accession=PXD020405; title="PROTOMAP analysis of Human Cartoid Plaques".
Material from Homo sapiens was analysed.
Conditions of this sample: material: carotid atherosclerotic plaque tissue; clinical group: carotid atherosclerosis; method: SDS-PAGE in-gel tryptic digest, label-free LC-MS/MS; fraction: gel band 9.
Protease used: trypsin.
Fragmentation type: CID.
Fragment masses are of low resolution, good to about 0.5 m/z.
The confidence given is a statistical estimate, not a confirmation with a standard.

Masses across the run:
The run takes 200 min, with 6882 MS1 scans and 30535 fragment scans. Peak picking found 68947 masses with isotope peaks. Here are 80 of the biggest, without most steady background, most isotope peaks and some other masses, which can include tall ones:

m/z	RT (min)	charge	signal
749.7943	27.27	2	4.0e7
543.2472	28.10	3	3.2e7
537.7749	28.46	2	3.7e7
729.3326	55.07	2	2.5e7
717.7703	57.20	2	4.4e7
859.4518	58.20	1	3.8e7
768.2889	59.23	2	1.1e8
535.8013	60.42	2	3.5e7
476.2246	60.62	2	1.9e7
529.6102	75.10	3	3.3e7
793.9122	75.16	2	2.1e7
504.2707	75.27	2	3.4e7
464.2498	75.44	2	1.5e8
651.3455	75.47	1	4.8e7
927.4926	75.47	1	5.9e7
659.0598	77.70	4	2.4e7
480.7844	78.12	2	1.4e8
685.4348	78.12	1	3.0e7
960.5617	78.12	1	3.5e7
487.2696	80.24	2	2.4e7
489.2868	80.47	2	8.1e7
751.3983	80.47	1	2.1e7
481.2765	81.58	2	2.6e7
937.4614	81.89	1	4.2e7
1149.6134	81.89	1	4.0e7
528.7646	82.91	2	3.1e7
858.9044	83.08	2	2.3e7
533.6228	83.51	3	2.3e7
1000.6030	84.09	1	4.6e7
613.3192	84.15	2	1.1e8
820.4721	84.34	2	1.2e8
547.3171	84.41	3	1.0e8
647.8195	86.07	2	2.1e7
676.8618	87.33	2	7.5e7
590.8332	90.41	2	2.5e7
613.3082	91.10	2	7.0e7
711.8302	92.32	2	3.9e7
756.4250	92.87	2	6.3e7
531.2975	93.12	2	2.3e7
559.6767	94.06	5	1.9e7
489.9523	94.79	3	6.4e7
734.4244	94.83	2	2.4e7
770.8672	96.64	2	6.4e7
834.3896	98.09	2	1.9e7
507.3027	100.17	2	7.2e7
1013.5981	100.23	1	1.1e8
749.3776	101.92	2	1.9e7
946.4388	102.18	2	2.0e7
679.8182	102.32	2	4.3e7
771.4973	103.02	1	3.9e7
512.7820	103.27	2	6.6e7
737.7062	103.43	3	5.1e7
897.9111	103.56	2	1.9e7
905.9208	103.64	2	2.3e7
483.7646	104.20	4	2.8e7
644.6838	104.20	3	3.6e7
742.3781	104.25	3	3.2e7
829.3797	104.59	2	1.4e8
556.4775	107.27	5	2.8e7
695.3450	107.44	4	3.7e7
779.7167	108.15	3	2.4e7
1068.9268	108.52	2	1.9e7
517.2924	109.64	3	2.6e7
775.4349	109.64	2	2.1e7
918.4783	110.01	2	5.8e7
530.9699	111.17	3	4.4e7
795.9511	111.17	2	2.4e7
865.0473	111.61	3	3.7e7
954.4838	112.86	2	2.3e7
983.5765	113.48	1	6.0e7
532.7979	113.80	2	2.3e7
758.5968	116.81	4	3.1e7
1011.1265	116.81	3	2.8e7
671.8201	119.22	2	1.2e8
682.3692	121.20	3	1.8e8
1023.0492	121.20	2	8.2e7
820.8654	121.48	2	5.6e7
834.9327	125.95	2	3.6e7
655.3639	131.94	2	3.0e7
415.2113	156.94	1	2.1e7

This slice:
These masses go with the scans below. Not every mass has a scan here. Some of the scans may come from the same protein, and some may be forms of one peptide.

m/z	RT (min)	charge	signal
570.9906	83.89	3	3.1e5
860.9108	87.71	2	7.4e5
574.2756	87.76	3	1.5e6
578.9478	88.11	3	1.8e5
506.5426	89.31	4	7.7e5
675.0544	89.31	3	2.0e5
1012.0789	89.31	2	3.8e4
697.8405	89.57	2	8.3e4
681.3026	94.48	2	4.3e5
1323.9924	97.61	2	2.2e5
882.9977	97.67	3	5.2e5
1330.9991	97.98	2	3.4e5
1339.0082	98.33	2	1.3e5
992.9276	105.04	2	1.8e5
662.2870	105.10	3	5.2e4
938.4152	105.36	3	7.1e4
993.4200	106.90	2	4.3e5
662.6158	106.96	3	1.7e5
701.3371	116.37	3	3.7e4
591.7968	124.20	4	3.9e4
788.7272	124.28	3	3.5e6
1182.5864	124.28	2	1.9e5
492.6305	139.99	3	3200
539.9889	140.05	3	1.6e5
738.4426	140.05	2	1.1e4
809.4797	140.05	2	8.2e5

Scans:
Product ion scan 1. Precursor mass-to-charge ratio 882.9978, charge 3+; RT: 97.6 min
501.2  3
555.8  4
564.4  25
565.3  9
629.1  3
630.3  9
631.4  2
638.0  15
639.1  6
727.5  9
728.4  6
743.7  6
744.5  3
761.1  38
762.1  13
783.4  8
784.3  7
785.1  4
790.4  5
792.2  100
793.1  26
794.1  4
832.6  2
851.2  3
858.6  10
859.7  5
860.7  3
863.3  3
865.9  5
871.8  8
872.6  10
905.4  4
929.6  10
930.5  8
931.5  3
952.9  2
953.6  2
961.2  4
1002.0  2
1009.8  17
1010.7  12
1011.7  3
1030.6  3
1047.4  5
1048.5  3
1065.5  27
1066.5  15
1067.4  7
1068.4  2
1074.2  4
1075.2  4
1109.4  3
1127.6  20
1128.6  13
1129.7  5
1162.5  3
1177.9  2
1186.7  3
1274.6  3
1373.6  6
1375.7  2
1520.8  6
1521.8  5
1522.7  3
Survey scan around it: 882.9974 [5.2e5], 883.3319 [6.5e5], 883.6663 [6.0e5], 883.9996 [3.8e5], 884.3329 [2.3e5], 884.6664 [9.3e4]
Sequence: DC[+57.0215]PQEC[+57.0215]DC[+57.0215]PPNFPTAMYC[+57.0215]DNR
Conf.: 99%
Fragment ions: y4 = 564.4 | y4 iso1 = 565.3 | b5 or b10++ = 630.3 | y10++ = 638.0 | y5 = 727.5 | y12++ = 743.7 | b12++ = 761.1 | b6 = 790.4 | y13++ = 792.2 | y6 = 858.6 | y6 iso1 = 859.7 | b7 = 905.4 | y7 = 929.6 | y16++ = 1009.8 | y8 = 1030.6 | b8-H2O = 1047.4 | b8 = 1065.5 | b8 iso1 = 1066.5 | y17++ = 1074.2 | y9 = 1127.6 | y9 iso1 = 1128.6 | b9 = 1162.5 | y19++ = 1186.7 | b11 = 1373.6 | b12 = 1520.8 | b12 iso1 = 1521.8

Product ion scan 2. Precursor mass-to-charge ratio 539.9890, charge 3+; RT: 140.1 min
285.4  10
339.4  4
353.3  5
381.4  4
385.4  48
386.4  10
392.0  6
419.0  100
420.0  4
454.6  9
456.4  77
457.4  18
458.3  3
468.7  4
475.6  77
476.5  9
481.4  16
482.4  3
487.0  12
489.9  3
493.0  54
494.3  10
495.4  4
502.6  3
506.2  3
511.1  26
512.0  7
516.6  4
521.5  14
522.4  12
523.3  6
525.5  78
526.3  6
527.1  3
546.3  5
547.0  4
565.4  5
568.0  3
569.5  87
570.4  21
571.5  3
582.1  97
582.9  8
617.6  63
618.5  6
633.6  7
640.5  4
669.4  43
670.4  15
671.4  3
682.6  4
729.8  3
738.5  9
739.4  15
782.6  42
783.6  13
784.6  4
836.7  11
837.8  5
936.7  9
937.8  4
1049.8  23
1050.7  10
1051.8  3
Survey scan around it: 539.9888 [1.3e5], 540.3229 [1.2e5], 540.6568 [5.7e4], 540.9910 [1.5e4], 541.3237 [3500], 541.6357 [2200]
Sequence: AAPLQGMLPGLLAPLR
Conf.: 99%
Fragment ions: y5++ = 285.4 | b4 = 353.3 | y3 = 385.4 | y3 iso1 = 386.4 | b8++ = 392.0 | y8++ = 419.0 | y4 = 456.4 | y4 iso1 = 457.4 | y9++ = 475.6 | b5 = 481.4 | b5 iso1 = 482.4 | b6-NH3 = 521.5 | b11++ = 525.5 | y5 = 569.5 | y5 iso1 = 570.4 | b12++ = 582.1 | b13++ = 617.6 | y12++ = 633.6 | b7 = 669.4 | b7 iso1 = 670.4 | y6 = 682.6 | y14++ = 738.5 | b8 = 782.6 | b8 iso1 = 783.6 | y8 = 836.7 | y8 iso1 = 837.8 | b10 = 936.7 | b10 iso1 = 937.8 | b11 = 1049.8 | b11 iso1 = 1050.7

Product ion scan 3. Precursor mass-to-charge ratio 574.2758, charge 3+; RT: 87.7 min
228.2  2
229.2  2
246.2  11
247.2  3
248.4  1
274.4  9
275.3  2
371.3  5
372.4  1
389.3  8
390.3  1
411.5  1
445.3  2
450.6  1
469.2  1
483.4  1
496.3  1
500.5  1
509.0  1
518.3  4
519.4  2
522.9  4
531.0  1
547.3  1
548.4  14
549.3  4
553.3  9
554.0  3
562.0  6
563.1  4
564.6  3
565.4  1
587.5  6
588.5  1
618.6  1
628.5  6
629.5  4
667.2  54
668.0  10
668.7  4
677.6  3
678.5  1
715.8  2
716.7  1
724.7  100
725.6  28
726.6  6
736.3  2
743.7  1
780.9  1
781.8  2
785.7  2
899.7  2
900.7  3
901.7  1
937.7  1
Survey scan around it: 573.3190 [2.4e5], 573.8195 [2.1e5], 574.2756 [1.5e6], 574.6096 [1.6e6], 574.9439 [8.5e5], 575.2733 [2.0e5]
Sequence: C[+57.0215]IDPIRC[+57.0215]EEPYLR
Conf.: 99%
Fragment ions: a2 = 246.2 | b2 = 274.4 | b3-H2O = 371.3 | b3-H2O iso1 = 372.4 | b3 = 389.3 | b3 iso1 = 390.3 | b8++ = 522.9 | y4 = 548.4 | y4 iso1 = 549.3 | y8-H2O++ or y8-NH3++ = 553.3 | y8++ = 562.0 | b9++ = 587.5 | y10++ = 667.2 | y5 = 677.6 | y5 iso1 = 678.5 | y11++ = 724.7

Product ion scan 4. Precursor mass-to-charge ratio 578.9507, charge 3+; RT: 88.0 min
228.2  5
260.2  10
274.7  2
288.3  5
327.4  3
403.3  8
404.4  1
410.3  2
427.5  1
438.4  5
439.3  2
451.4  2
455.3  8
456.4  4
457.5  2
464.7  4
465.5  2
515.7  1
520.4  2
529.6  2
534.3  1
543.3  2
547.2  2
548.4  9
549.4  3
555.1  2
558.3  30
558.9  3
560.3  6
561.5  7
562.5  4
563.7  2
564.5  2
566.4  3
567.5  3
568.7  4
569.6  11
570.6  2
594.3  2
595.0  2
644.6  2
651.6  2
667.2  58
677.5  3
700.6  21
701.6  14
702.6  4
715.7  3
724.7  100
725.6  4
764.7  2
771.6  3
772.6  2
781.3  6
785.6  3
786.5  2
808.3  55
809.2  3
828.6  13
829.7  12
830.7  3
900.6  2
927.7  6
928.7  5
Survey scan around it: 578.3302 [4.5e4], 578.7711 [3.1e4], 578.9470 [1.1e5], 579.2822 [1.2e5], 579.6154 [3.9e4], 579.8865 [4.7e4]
Against scan 3, the neutral mass is about 14.02 Da heavier. Shared peaks include scan 3's y4, y5 and y10++. Shifted by that mass: scan 3's b3 to 403.3.
Sequence: C[+71.0371]IDPIRC[+57.0215]EEPYLR
Conf.: 75%
Competing matches: another sequence or form - 25%
Fragment ions: a2 = 260.2 | b3 = 403.3 | b3 iso1 = 404.4 | y4 = 548.4 | y4 iso1 = 549.4 | y10++ = 667.2 | y5 = 677.5 | y11++ or b11++ = 724.7

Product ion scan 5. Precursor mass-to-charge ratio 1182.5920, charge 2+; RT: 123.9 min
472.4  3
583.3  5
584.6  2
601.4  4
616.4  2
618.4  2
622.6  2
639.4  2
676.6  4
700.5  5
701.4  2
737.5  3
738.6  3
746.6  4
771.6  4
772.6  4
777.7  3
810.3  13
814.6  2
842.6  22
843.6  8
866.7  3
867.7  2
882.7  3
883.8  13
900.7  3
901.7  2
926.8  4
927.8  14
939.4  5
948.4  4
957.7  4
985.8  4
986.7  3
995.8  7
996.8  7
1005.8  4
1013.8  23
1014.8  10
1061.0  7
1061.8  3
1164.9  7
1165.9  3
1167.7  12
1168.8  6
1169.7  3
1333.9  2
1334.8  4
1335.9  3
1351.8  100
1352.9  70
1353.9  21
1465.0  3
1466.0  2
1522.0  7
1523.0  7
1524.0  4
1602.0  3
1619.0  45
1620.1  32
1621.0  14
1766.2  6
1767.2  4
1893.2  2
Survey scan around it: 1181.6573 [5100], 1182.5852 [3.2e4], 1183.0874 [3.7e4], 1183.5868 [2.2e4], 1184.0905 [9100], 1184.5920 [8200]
Sequence: LLQDEFPGIPSPLDAAVEC[+57.0215]HR
Conf.: 99%
Fragment ions: y3 = 472.4 | y4-H2O = 583.3 | y4 = 601.4 | y12++ = 676.6 | y5 = 700.5 | y5 iso1 = 701.4 | b6 = 746.6 | y6 = 771.6 | y15++ = 810.3 | y7 = 842.6 | b7 = 843.6 | b8-H2O = 882.7 | y16++ or b8-NH3 = 883.8 | b8 = 900.7 | y17++ = 948.4 | y8 = 957.7 | a9 = 985.8 | b9-H2O = 995.8 | b9-NH3 = 996.8 | y18++ = 1005.8 | b9 = 1013.8 | b9 iso1 = 1014.8 | y10 = 1167.7 | y10 iso1 = 1168.8 | y12-H2O = 1333.9 | y12-NH3 = 1334.8 | y12-NH3 iso1 = 1335.9 | y12 = 1351.8 | y12 iso1 = 1352.9 | y13 = 1465.0 | y13 iso1 = 1466.0 | y14 = 1522.0 | b14 = 1523.0 | b14 iso1 = 1524.0 | y15-NH3 = 1602.0 | y15 = 1619.0 | y15 iso1 = 1620.1 | y16 = 1766.2 | y16 iso1 = 1767.2 | b18 = 1893.2

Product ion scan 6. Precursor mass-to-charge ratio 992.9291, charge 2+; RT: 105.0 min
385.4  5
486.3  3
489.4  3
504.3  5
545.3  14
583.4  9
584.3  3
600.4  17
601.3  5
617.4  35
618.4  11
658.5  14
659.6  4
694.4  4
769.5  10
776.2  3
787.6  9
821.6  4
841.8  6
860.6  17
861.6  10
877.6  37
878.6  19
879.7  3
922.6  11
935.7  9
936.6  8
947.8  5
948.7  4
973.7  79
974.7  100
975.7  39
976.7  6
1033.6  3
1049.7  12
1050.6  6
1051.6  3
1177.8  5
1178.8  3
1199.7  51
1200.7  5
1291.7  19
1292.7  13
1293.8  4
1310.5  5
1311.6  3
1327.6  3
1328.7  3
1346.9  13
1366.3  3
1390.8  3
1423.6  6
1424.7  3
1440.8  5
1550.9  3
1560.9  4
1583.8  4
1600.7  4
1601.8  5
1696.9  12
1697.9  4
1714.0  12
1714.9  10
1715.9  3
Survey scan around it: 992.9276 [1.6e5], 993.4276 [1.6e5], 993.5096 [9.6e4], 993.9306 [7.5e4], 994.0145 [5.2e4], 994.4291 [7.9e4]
Sequence: GDMMC[+57.0215]VNQNGGYLC[+57.0215]IPR
Conf.: 99%
Fragment ions: y3 = 385.4 | y4 = 545.3 | y5 = 658.5 | y5 iso1 = 659.6 | b6 = 694.4 | y13++ = 776.2 | y6 = 821.6 | y7-H2O = 860.6 | y7-H2O iso1 = 861.6 | y8 = 935.7 | b9-NH3 = 1033.6 | y9 = 1049.7 | y10 = 1177.8 | y10 iso1 = 1178.8 | y11 = 1291.7 | y11 iso1 = 1292.7 | b12-NH3 = 1310.5 | b12-NH3 iso1 = 1311.6 | b12 = 1327.6 | b12 iso1 = 1328.7 | y12 = 1390.8 | b13-NH3 = 1423.6 | b13-NH3 iso1 = 1424.7 | b13 = 1440.8 | y13 = 1550.9 | b14-NH3 = 1583.8 | b14 = 1600.7 | b14 iso1 = 1601.8 | b15-NH3 = 1696.9 | b15-NH3 iso1 = 1697.9 | b15 = 1714.0 | b15 iso1 = 1714.9

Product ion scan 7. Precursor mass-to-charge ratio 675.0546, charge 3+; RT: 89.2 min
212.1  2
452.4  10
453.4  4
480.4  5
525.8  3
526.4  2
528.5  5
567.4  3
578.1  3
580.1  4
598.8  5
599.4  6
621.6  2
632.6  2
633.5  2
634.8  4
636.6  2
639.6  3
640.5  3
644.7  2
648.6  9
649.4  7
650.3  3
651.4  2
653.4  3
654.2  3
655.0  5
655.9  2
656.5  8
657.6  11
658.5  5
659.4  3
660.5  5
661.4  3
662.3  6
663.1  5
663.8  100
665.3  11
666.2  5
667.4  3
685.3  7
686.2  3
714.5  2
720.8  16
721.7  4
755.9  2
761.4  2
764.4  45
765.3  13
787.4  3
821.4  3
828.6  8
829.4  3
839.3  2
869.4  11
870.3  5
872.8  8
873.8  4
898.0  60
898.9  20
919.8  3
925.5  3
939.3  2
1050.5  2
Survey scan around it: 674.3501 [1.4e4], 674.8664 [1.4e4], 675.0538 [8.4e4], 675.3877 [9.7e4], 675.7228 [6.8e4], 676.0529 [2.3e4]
Sequence: QTGPISATLVMTRPIKGPR
Conf.: 99%
Fragment ions: b2-H2O = 212.1 | y9++ = 528.5 | y10++ = 578.1 | y13++ = 720.8 | y14++ = 764.4 | b9 or y16++ = 869.4 | y17++ = 898.0

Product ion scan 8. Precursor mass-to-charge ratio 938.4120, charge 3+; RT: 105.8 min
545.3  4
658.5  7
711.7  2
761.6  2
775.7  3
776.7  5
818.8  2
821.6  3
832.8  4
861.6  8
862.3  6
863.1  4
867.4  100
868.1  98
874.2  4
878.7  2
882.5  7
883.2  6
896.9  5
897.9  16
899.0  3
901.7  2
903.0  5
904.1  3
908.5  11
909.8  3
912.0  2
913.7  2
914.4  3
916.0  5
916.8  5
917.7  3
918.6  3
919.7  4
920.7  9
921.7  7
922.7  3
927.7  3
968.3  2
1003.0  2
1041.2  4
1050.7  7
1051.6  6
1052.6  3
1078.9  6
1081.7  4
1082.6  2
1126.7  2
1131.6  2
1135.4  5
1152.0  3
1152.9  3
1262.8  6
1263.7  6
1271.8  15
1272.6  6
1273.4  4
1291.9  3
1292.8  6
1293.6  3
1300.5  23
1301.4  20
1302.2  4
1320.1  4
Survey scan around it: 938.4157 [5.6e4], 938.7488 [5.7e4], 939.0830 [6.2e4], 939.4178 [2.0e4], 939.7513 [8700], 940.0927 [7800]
Compared with scan 6, the neutral mass is about 828.37 Da heavier. Recurring here: scan 6's y4, y5 and y6.
Sequence: TIPEAC[+57.0215]RGDMMC[+57.0215]VNQN[+0.9840]GGYLC[+57.0215]IPR
Conf.: 95%
Fragment ions: y4 = 545.3 | y5 = 658.5 | y6 = 821.6 | y22+++ = 867.4 | y7 = 878.7 | y9 = 1050.7 | b10 = 1131.6 | b22++ = 1271.8 | y11 = 1292.8 | y11 iso1 = 1293.6 | y22++ = 1300.5

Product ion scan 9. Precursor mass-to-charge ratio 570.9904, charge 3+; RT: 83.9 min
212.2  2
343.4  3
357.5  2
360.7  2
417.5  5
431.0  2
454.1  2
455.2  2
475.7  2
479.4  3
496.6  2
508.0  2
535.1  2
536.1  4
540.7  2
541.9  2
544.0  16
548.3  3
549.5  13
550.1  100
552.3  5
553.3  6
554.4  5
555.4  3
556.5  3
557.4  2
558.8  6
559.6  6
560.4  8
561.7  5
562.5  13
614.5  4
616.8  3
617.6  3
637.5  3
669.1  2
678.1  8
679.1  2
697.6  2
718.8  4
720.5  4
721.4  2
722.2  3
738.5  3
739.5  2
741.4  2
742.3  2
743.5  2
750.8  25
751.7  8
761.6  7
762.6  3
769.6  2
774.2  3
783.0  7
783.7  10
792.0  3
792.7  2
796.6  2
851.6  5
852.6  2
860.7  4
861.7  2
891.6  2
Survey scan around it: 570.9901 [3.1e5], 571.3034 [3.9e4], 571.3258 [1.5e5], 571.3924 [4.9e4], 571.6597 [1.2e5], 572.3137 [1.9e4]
Sequence: QT[-18.0106]GPISATLVM[+15.9949]TRPIK
Conf.: 80%
Competing matches: another sequence or form - 20%
Fragment ions: y3 = 357.5 | b5 = 479.4 | b11++ or b6-NH3 = 549.5 | y5 = 614.5 | b7 = 637.5 | b13++ = 678.1 | b8-H2O = 720.5 | y13++ = 722.2 | b8 = 738.5 | b8 iso1 = 739.5 | y14++ = 750.8 | y6 = 761.6 | y6 iso1 = 762.6 | b9 = 851.6 | b9 iso1 = 852.6 | y7 = 860.7 | y7 iso1 = 861.7

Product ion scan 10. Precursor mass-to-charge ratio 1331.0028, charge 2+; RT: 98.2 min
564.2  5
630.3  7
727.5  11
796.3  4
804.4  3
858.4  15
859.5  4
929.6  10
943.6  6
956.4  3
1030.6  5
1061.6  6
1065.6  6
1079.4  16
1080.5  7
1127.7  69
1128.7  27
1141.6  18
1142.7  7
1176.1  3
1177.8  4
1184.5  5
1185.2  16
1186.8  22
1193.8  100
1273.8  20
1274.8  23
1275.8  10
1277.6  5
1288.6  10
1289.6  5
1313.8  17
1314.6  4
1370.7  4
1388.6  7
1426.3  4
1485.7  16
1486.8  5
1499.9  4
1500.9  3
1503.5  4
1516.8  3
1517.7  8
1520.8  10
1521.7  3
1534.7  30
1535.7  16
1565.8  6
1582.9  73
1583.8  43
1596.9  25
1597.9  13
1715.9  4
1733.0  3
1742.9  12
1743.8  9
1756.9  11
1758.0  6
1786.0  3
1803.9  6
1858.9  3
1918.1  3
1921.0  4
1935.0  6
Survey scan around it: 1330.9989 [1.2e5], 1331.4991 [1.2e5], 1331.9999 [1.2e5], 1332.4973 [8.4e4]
Sequence: unknown

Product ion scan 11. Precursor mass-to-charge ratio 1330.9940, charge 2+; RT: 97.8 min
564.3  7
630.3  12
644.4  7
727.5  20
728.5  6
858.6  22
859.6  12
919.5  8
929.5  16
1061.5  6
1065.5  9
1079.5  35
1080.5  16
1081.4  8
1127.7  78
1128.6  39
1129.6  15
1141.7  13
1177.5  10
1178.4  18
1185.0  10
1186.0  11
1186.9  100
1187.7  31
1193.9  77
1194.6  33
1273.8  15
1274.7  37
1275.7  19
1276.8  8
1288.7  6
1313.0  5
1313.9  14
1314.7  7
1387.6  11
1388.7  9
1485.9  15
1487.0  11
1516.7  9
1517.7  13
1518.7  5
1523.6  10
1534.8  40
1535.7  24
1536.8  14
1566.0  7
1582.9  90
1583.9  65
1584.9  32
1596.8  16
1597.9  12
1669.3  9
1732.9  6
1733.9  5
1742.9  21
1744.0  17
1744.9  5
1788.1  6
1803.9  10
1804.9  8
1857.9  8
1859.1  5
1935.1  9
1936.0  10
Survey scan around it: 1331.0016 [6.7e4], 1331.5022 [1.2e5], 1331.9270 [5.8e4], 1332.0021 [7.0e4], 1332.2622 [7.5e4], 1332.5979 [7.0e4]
Sequence: unassigned

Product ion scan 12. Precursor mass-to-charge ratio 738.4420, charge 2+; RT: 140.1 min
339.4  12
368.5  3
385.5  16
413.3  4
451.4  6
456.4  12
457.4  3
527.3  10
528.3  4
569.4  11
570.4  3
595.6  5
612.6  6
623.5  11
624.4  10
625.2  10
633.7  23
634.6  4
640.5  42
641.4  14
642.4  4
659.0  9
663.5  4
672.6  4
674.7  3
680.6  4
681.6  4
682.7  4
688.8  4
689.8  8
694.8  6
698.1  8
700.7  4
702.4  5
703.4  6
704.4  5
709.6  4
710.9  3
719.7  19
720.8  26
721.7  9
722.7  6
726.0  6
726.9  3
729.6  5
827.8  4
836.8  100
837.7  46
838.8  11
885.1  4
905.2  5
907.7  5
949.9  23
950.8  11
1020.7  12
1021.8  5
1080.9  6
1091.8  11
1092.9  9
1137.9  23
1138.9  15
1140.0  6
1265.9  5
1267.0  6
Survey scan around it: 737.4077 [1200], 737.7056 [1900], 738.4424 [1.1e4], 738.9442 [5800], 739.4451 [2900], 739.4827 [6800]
Compared with scan 2, the neutral mass is about 142.08 Da lighter. The two peak together, so the shorter may have broken off the longer in the ion source. Recurring here: scan 2's y3, y4, y5, y8 and y12++. Moved by the same mass: scan 2's b5 to 339.4 (b3 here), b7 to 527.3 (b5 here), b8 to 640.5 (b6 here), b11 to 907.7 (b9 here).
Sequence: PLQGMLPGLLAPLR
Conf.: 99%
Fragment ions: b3 = 339.4 | y3 = 385.5 | y4 = 456.4 | y4 iso1 = 457.4 | b5 = 527.3 | b5 iso1 = 528.3 | y5 = 569.4 | y5 iso1 = 570.4 | a6 = 612.6 | b6-NH3 = 623.5 | y12++ = 633.7 | b6 = 640.5 | b6 iso1 = 641.4 | a7 = 709.6 | b7-H2O = 719.7 | precursor-H2O++ = 729.6 | y8 = 836.8 | y8 iso1 = 837.7 | b9 = 907.7 | y9 = 949.9 | y9 iso1 = 950.8 | b10 = 1020.7 | b10 iso1 = 1021.8 | y10 = 1080.9 | b11 = 1091.8 | b11 iso1 = 1092.9 | y11 = 1137.9 | y11 iso1 = 1138.9 | y12 = 1265.9

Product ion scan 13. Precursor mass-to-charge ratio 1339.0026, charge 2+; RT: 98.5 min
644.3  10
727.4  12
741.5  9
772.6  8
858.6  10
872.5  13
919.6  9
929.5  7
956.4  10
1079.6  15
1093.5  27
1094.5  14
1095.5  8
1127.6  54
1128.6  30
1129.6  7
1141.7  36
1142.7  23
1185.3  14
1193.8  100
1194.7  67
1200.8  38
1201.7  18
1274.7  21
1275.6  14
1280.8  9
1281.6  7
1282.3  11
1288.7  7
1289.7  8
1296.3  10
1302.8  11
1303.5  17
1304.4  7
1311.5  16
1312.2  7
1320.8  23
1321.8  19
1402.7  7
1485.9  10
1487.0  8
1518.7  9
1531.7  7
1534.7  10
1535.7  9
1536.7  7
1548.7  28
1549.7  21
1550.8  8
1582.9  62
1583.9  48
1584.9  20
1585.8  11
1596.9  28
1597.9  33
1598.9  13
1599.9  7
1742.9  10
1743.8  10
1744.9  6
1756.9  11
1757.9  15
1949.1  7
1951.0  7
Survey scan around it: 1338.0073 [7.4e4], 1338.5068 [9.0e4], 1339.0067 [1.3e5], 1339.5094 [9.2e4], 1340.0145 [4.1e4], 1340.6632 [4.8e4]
Sequence: no confident match

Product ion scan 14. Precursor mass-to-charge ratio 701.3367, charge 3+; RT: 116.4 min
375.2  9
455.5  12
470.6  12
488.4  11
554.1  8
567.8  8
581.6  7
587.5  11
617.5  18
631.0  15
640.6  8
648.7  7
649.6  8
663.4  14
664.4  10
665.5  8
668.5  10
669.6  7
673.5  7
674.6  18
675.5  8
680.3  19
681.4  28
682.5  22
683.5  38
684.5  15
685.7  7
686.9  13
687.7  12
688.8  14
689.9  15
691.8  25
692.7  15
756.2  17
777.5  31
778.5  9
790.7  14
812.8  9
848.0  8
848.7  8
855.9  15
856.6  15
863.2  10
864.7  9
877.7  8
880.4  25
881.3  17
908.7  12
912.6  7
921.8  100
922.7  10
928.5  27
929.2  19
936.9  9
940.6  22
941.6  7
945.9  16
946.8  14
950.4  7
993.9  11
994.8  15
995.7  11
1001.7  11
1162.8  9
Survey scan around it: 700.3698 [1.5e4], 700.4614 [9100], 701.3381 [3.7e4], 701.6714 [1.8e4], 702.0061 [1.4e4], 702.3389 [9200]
Sequence: LM[+15.9949]MSLLKDDVYC[+57.0215]ELAER
Conf.: 50%
Competing matches: LMM[+15.9949]SLLKDDVYC[+57.0215]ELAER - 45%
Localization is not certain.
Fragment ions under the best match: y3 = 375.2 | y4 = 488.4 | y5 = 617.5 | b11++ = 663.4 | y12++ = 756.2 | y6 = 777.5 | y6 iso1 = 778.5 | y13++ = 812.8 | b14++ = 864.7 | y15-H2O++ = 912.6 | y15++ = 921.8 | y7 = 940.6 | y7 iso1 = 941.6 | b10 = 1162.8

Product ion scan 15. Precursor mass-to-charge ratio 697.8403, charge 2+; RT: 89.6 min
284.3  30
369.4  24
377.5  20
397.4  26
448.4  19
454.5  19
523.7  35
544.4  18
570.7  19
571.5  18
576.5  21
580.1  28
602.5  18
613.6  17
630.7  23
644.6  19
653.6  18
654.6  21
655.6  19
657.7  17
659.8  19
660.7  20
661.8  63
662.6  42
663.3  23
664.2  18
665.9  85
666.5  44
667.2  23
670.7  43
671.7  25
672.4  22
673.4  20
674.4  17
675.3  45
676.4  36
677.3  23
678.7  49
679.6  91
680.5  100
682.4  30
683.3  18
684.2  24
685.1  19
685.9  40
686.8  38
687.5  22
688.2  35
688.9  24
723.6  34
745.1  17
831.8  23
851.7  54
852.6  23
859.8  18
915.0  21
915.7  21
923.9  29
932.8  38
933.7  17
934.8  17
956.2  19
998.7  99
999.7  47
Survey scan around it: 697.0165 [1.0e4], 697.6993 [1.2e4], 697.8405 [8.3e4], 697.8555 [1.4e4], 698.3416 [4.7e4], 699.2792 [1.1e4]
Sequence: PADIFQM[+15.9949]QATTR
Conf.: 99%
Fragment ions: b3 = 284.3 | a4 = 369.4 | y3 = 377.5 | b4 = 397.4 | y4 = 448.4 | b5 = 544.4 | y5 = 576.5 | a6 = 644.6 | b6-H2O = 654.6 | precursor-H2O++ = 688.9 | y6 = 723.6 | y7 = 851.7 | y7 iso1 = 852.6 | y8 = 998.7 | y8 iso1 = 999.7

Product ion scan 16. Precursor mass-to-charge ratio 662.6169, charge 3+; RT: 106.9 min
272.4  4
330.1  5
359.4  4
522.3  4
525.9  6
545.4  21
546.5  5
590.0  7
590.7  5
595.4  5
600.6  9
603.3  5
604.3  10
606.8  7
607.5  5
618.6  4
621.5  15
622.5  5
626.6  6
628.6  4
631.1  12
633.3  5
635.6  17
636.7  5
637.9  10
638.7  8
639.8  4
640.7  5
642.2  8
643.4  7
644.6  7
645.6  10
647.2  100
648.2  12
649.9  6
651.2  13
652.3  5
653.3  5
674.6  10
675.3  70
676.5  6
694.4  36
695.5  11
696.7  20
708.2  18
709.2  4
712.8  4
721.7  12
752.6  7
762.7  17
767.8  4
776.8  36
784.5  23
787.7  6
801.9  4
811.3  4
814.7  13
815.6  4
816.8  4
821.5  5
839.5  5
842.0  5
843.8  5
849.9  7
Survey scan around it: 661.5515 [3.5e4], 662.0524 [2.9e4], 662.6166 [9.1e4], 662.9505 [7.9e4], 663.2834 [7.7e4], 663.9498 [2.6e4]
Against scan 6, the neutral mass is about 0.99 Da heavier. The peaks in common include that scan's b6, y4 and y6.
Sequence: GDMMC[+57.0215]VNQN[+0.9840]GGYLC[+57.0215]IPR
Conf.: 90%
Fragment ions: y4 = 545.4 | y4 iso1 = 546.5 | y10++ = 590.0 | y11++ = 647.2 | b6 = 694.4 | b6 iso1 = 695.5 | y12++ = 696.7 | b13++ = 721.7 | y13++ = 776.8 | y6 = 821.5 | y14++ = 842.0

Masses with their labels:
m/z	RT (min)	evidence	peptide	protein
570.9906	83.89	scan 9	QT[-18.0106]GPISATLVM[+15.9949]TRPIK (uncertain)	FBLN5, if the peptide is right
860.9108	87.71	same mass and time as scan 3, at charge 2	C[+57.0215]IDPIRC[+57.0215]EEPYLR	FBLN5
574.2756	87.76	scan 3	C[+57.0215]IDPIRC[+57.0215]EEPYLR	FBLN5
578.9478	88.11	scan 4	C[+71.0371]IDPIRC[+57.0215]EEPYLR (uncertain)	FBLN5, if the peptide is right
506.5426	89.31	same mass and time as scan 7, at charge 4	QTGPISATLVMTRPIKGPR	FBLN5
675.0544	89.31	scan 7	QTGPISATLVMTRPIKGPR	FBLN5
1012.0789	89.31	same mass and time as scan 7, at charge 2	QTGPISATLVMTRPIKGPR	FBLN5
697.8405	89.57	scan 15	PADIFQM[+15.9949]QATTR	FBLN5
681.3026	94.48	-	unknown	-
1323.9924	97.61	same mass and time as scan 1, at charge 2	DC[+57.0215]PQEC[+57.0215]DC[+57.0215]PPNFPTAMYC[+57.0215]DNR	FMOD
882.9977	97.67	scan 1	DC[+57.0215]PQEC[+57.0215]DC[+57.0215]PPNFPTAMYC[+57.0215]DNR	FMOD
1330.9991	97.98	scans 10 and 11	unknown	-
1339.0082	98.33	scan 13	unknown	-
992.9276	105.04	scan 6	GDMMC[+57.0215]VNQNGGYLC[+57.0215]IPR	FBLN5
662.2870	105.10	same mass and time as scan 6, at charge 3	GDMMC[+57.0215]VNQNGGYLC[+57.0215]IPR	FBLN5
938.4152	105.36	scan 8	TIPEAC[+57.0215]RGDMMC[+57.0215]VNQN[+0.9840]GGYLC[+57.0215]IPR	FBLN5
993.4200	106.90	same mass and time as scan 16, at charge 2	GDMMC[+57.0215]VNQN[+0.9840]GGYLC[+57.0215]IPR	FBLN5
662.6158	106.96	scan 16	GDMMC[+57.0215]VNQN[+0.9840]GGYLC[+57.0215]IPR	FBLN5
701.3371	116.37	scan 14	LM[+15.9949]MSLLKDDVYC[+57.0215]ELAER (site uncertain)	CCDC80
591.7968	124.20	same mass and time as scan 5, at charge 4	LLQDEFPGIPSPLDAAVEC[+57.0215]HR	HPX
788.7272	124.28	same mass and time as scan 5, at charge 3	LLQDEFPGIPSPLDAAVEC[+57.0215]HR	HPX
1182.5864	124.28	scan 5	LLQDEFPGIPSPLDAAVEC[+57.0215]HR	HPX
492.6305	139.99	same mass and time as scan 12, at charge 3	PLQGMLPGLLAPLR	COL6A3
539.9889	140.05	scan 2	AAPLQGMLPGLLAPLR	COL6A3
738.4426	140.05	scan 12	PLQGMLPGLLAPLR	COL6A3
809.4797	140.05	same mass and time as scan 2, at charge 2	AAPLQGMLPGLLAPLR	COL6A3

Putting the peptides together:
- Scans 2 and 12: 2 peptides of Collagen alpha-3(VI) chain (COL6A3, P12111). These scans cover residues 610-625 of its 3177 residues.
- Scans 3, 6, 7, 8, 15 and 16: 5 peptides of Fibulin-5 (FBLN5, Q9UBX5). These scans cover residues 48-71, 314-326, 362-373 and 396-414 of its 448 residues. Scans 4 and 9 may belong here too.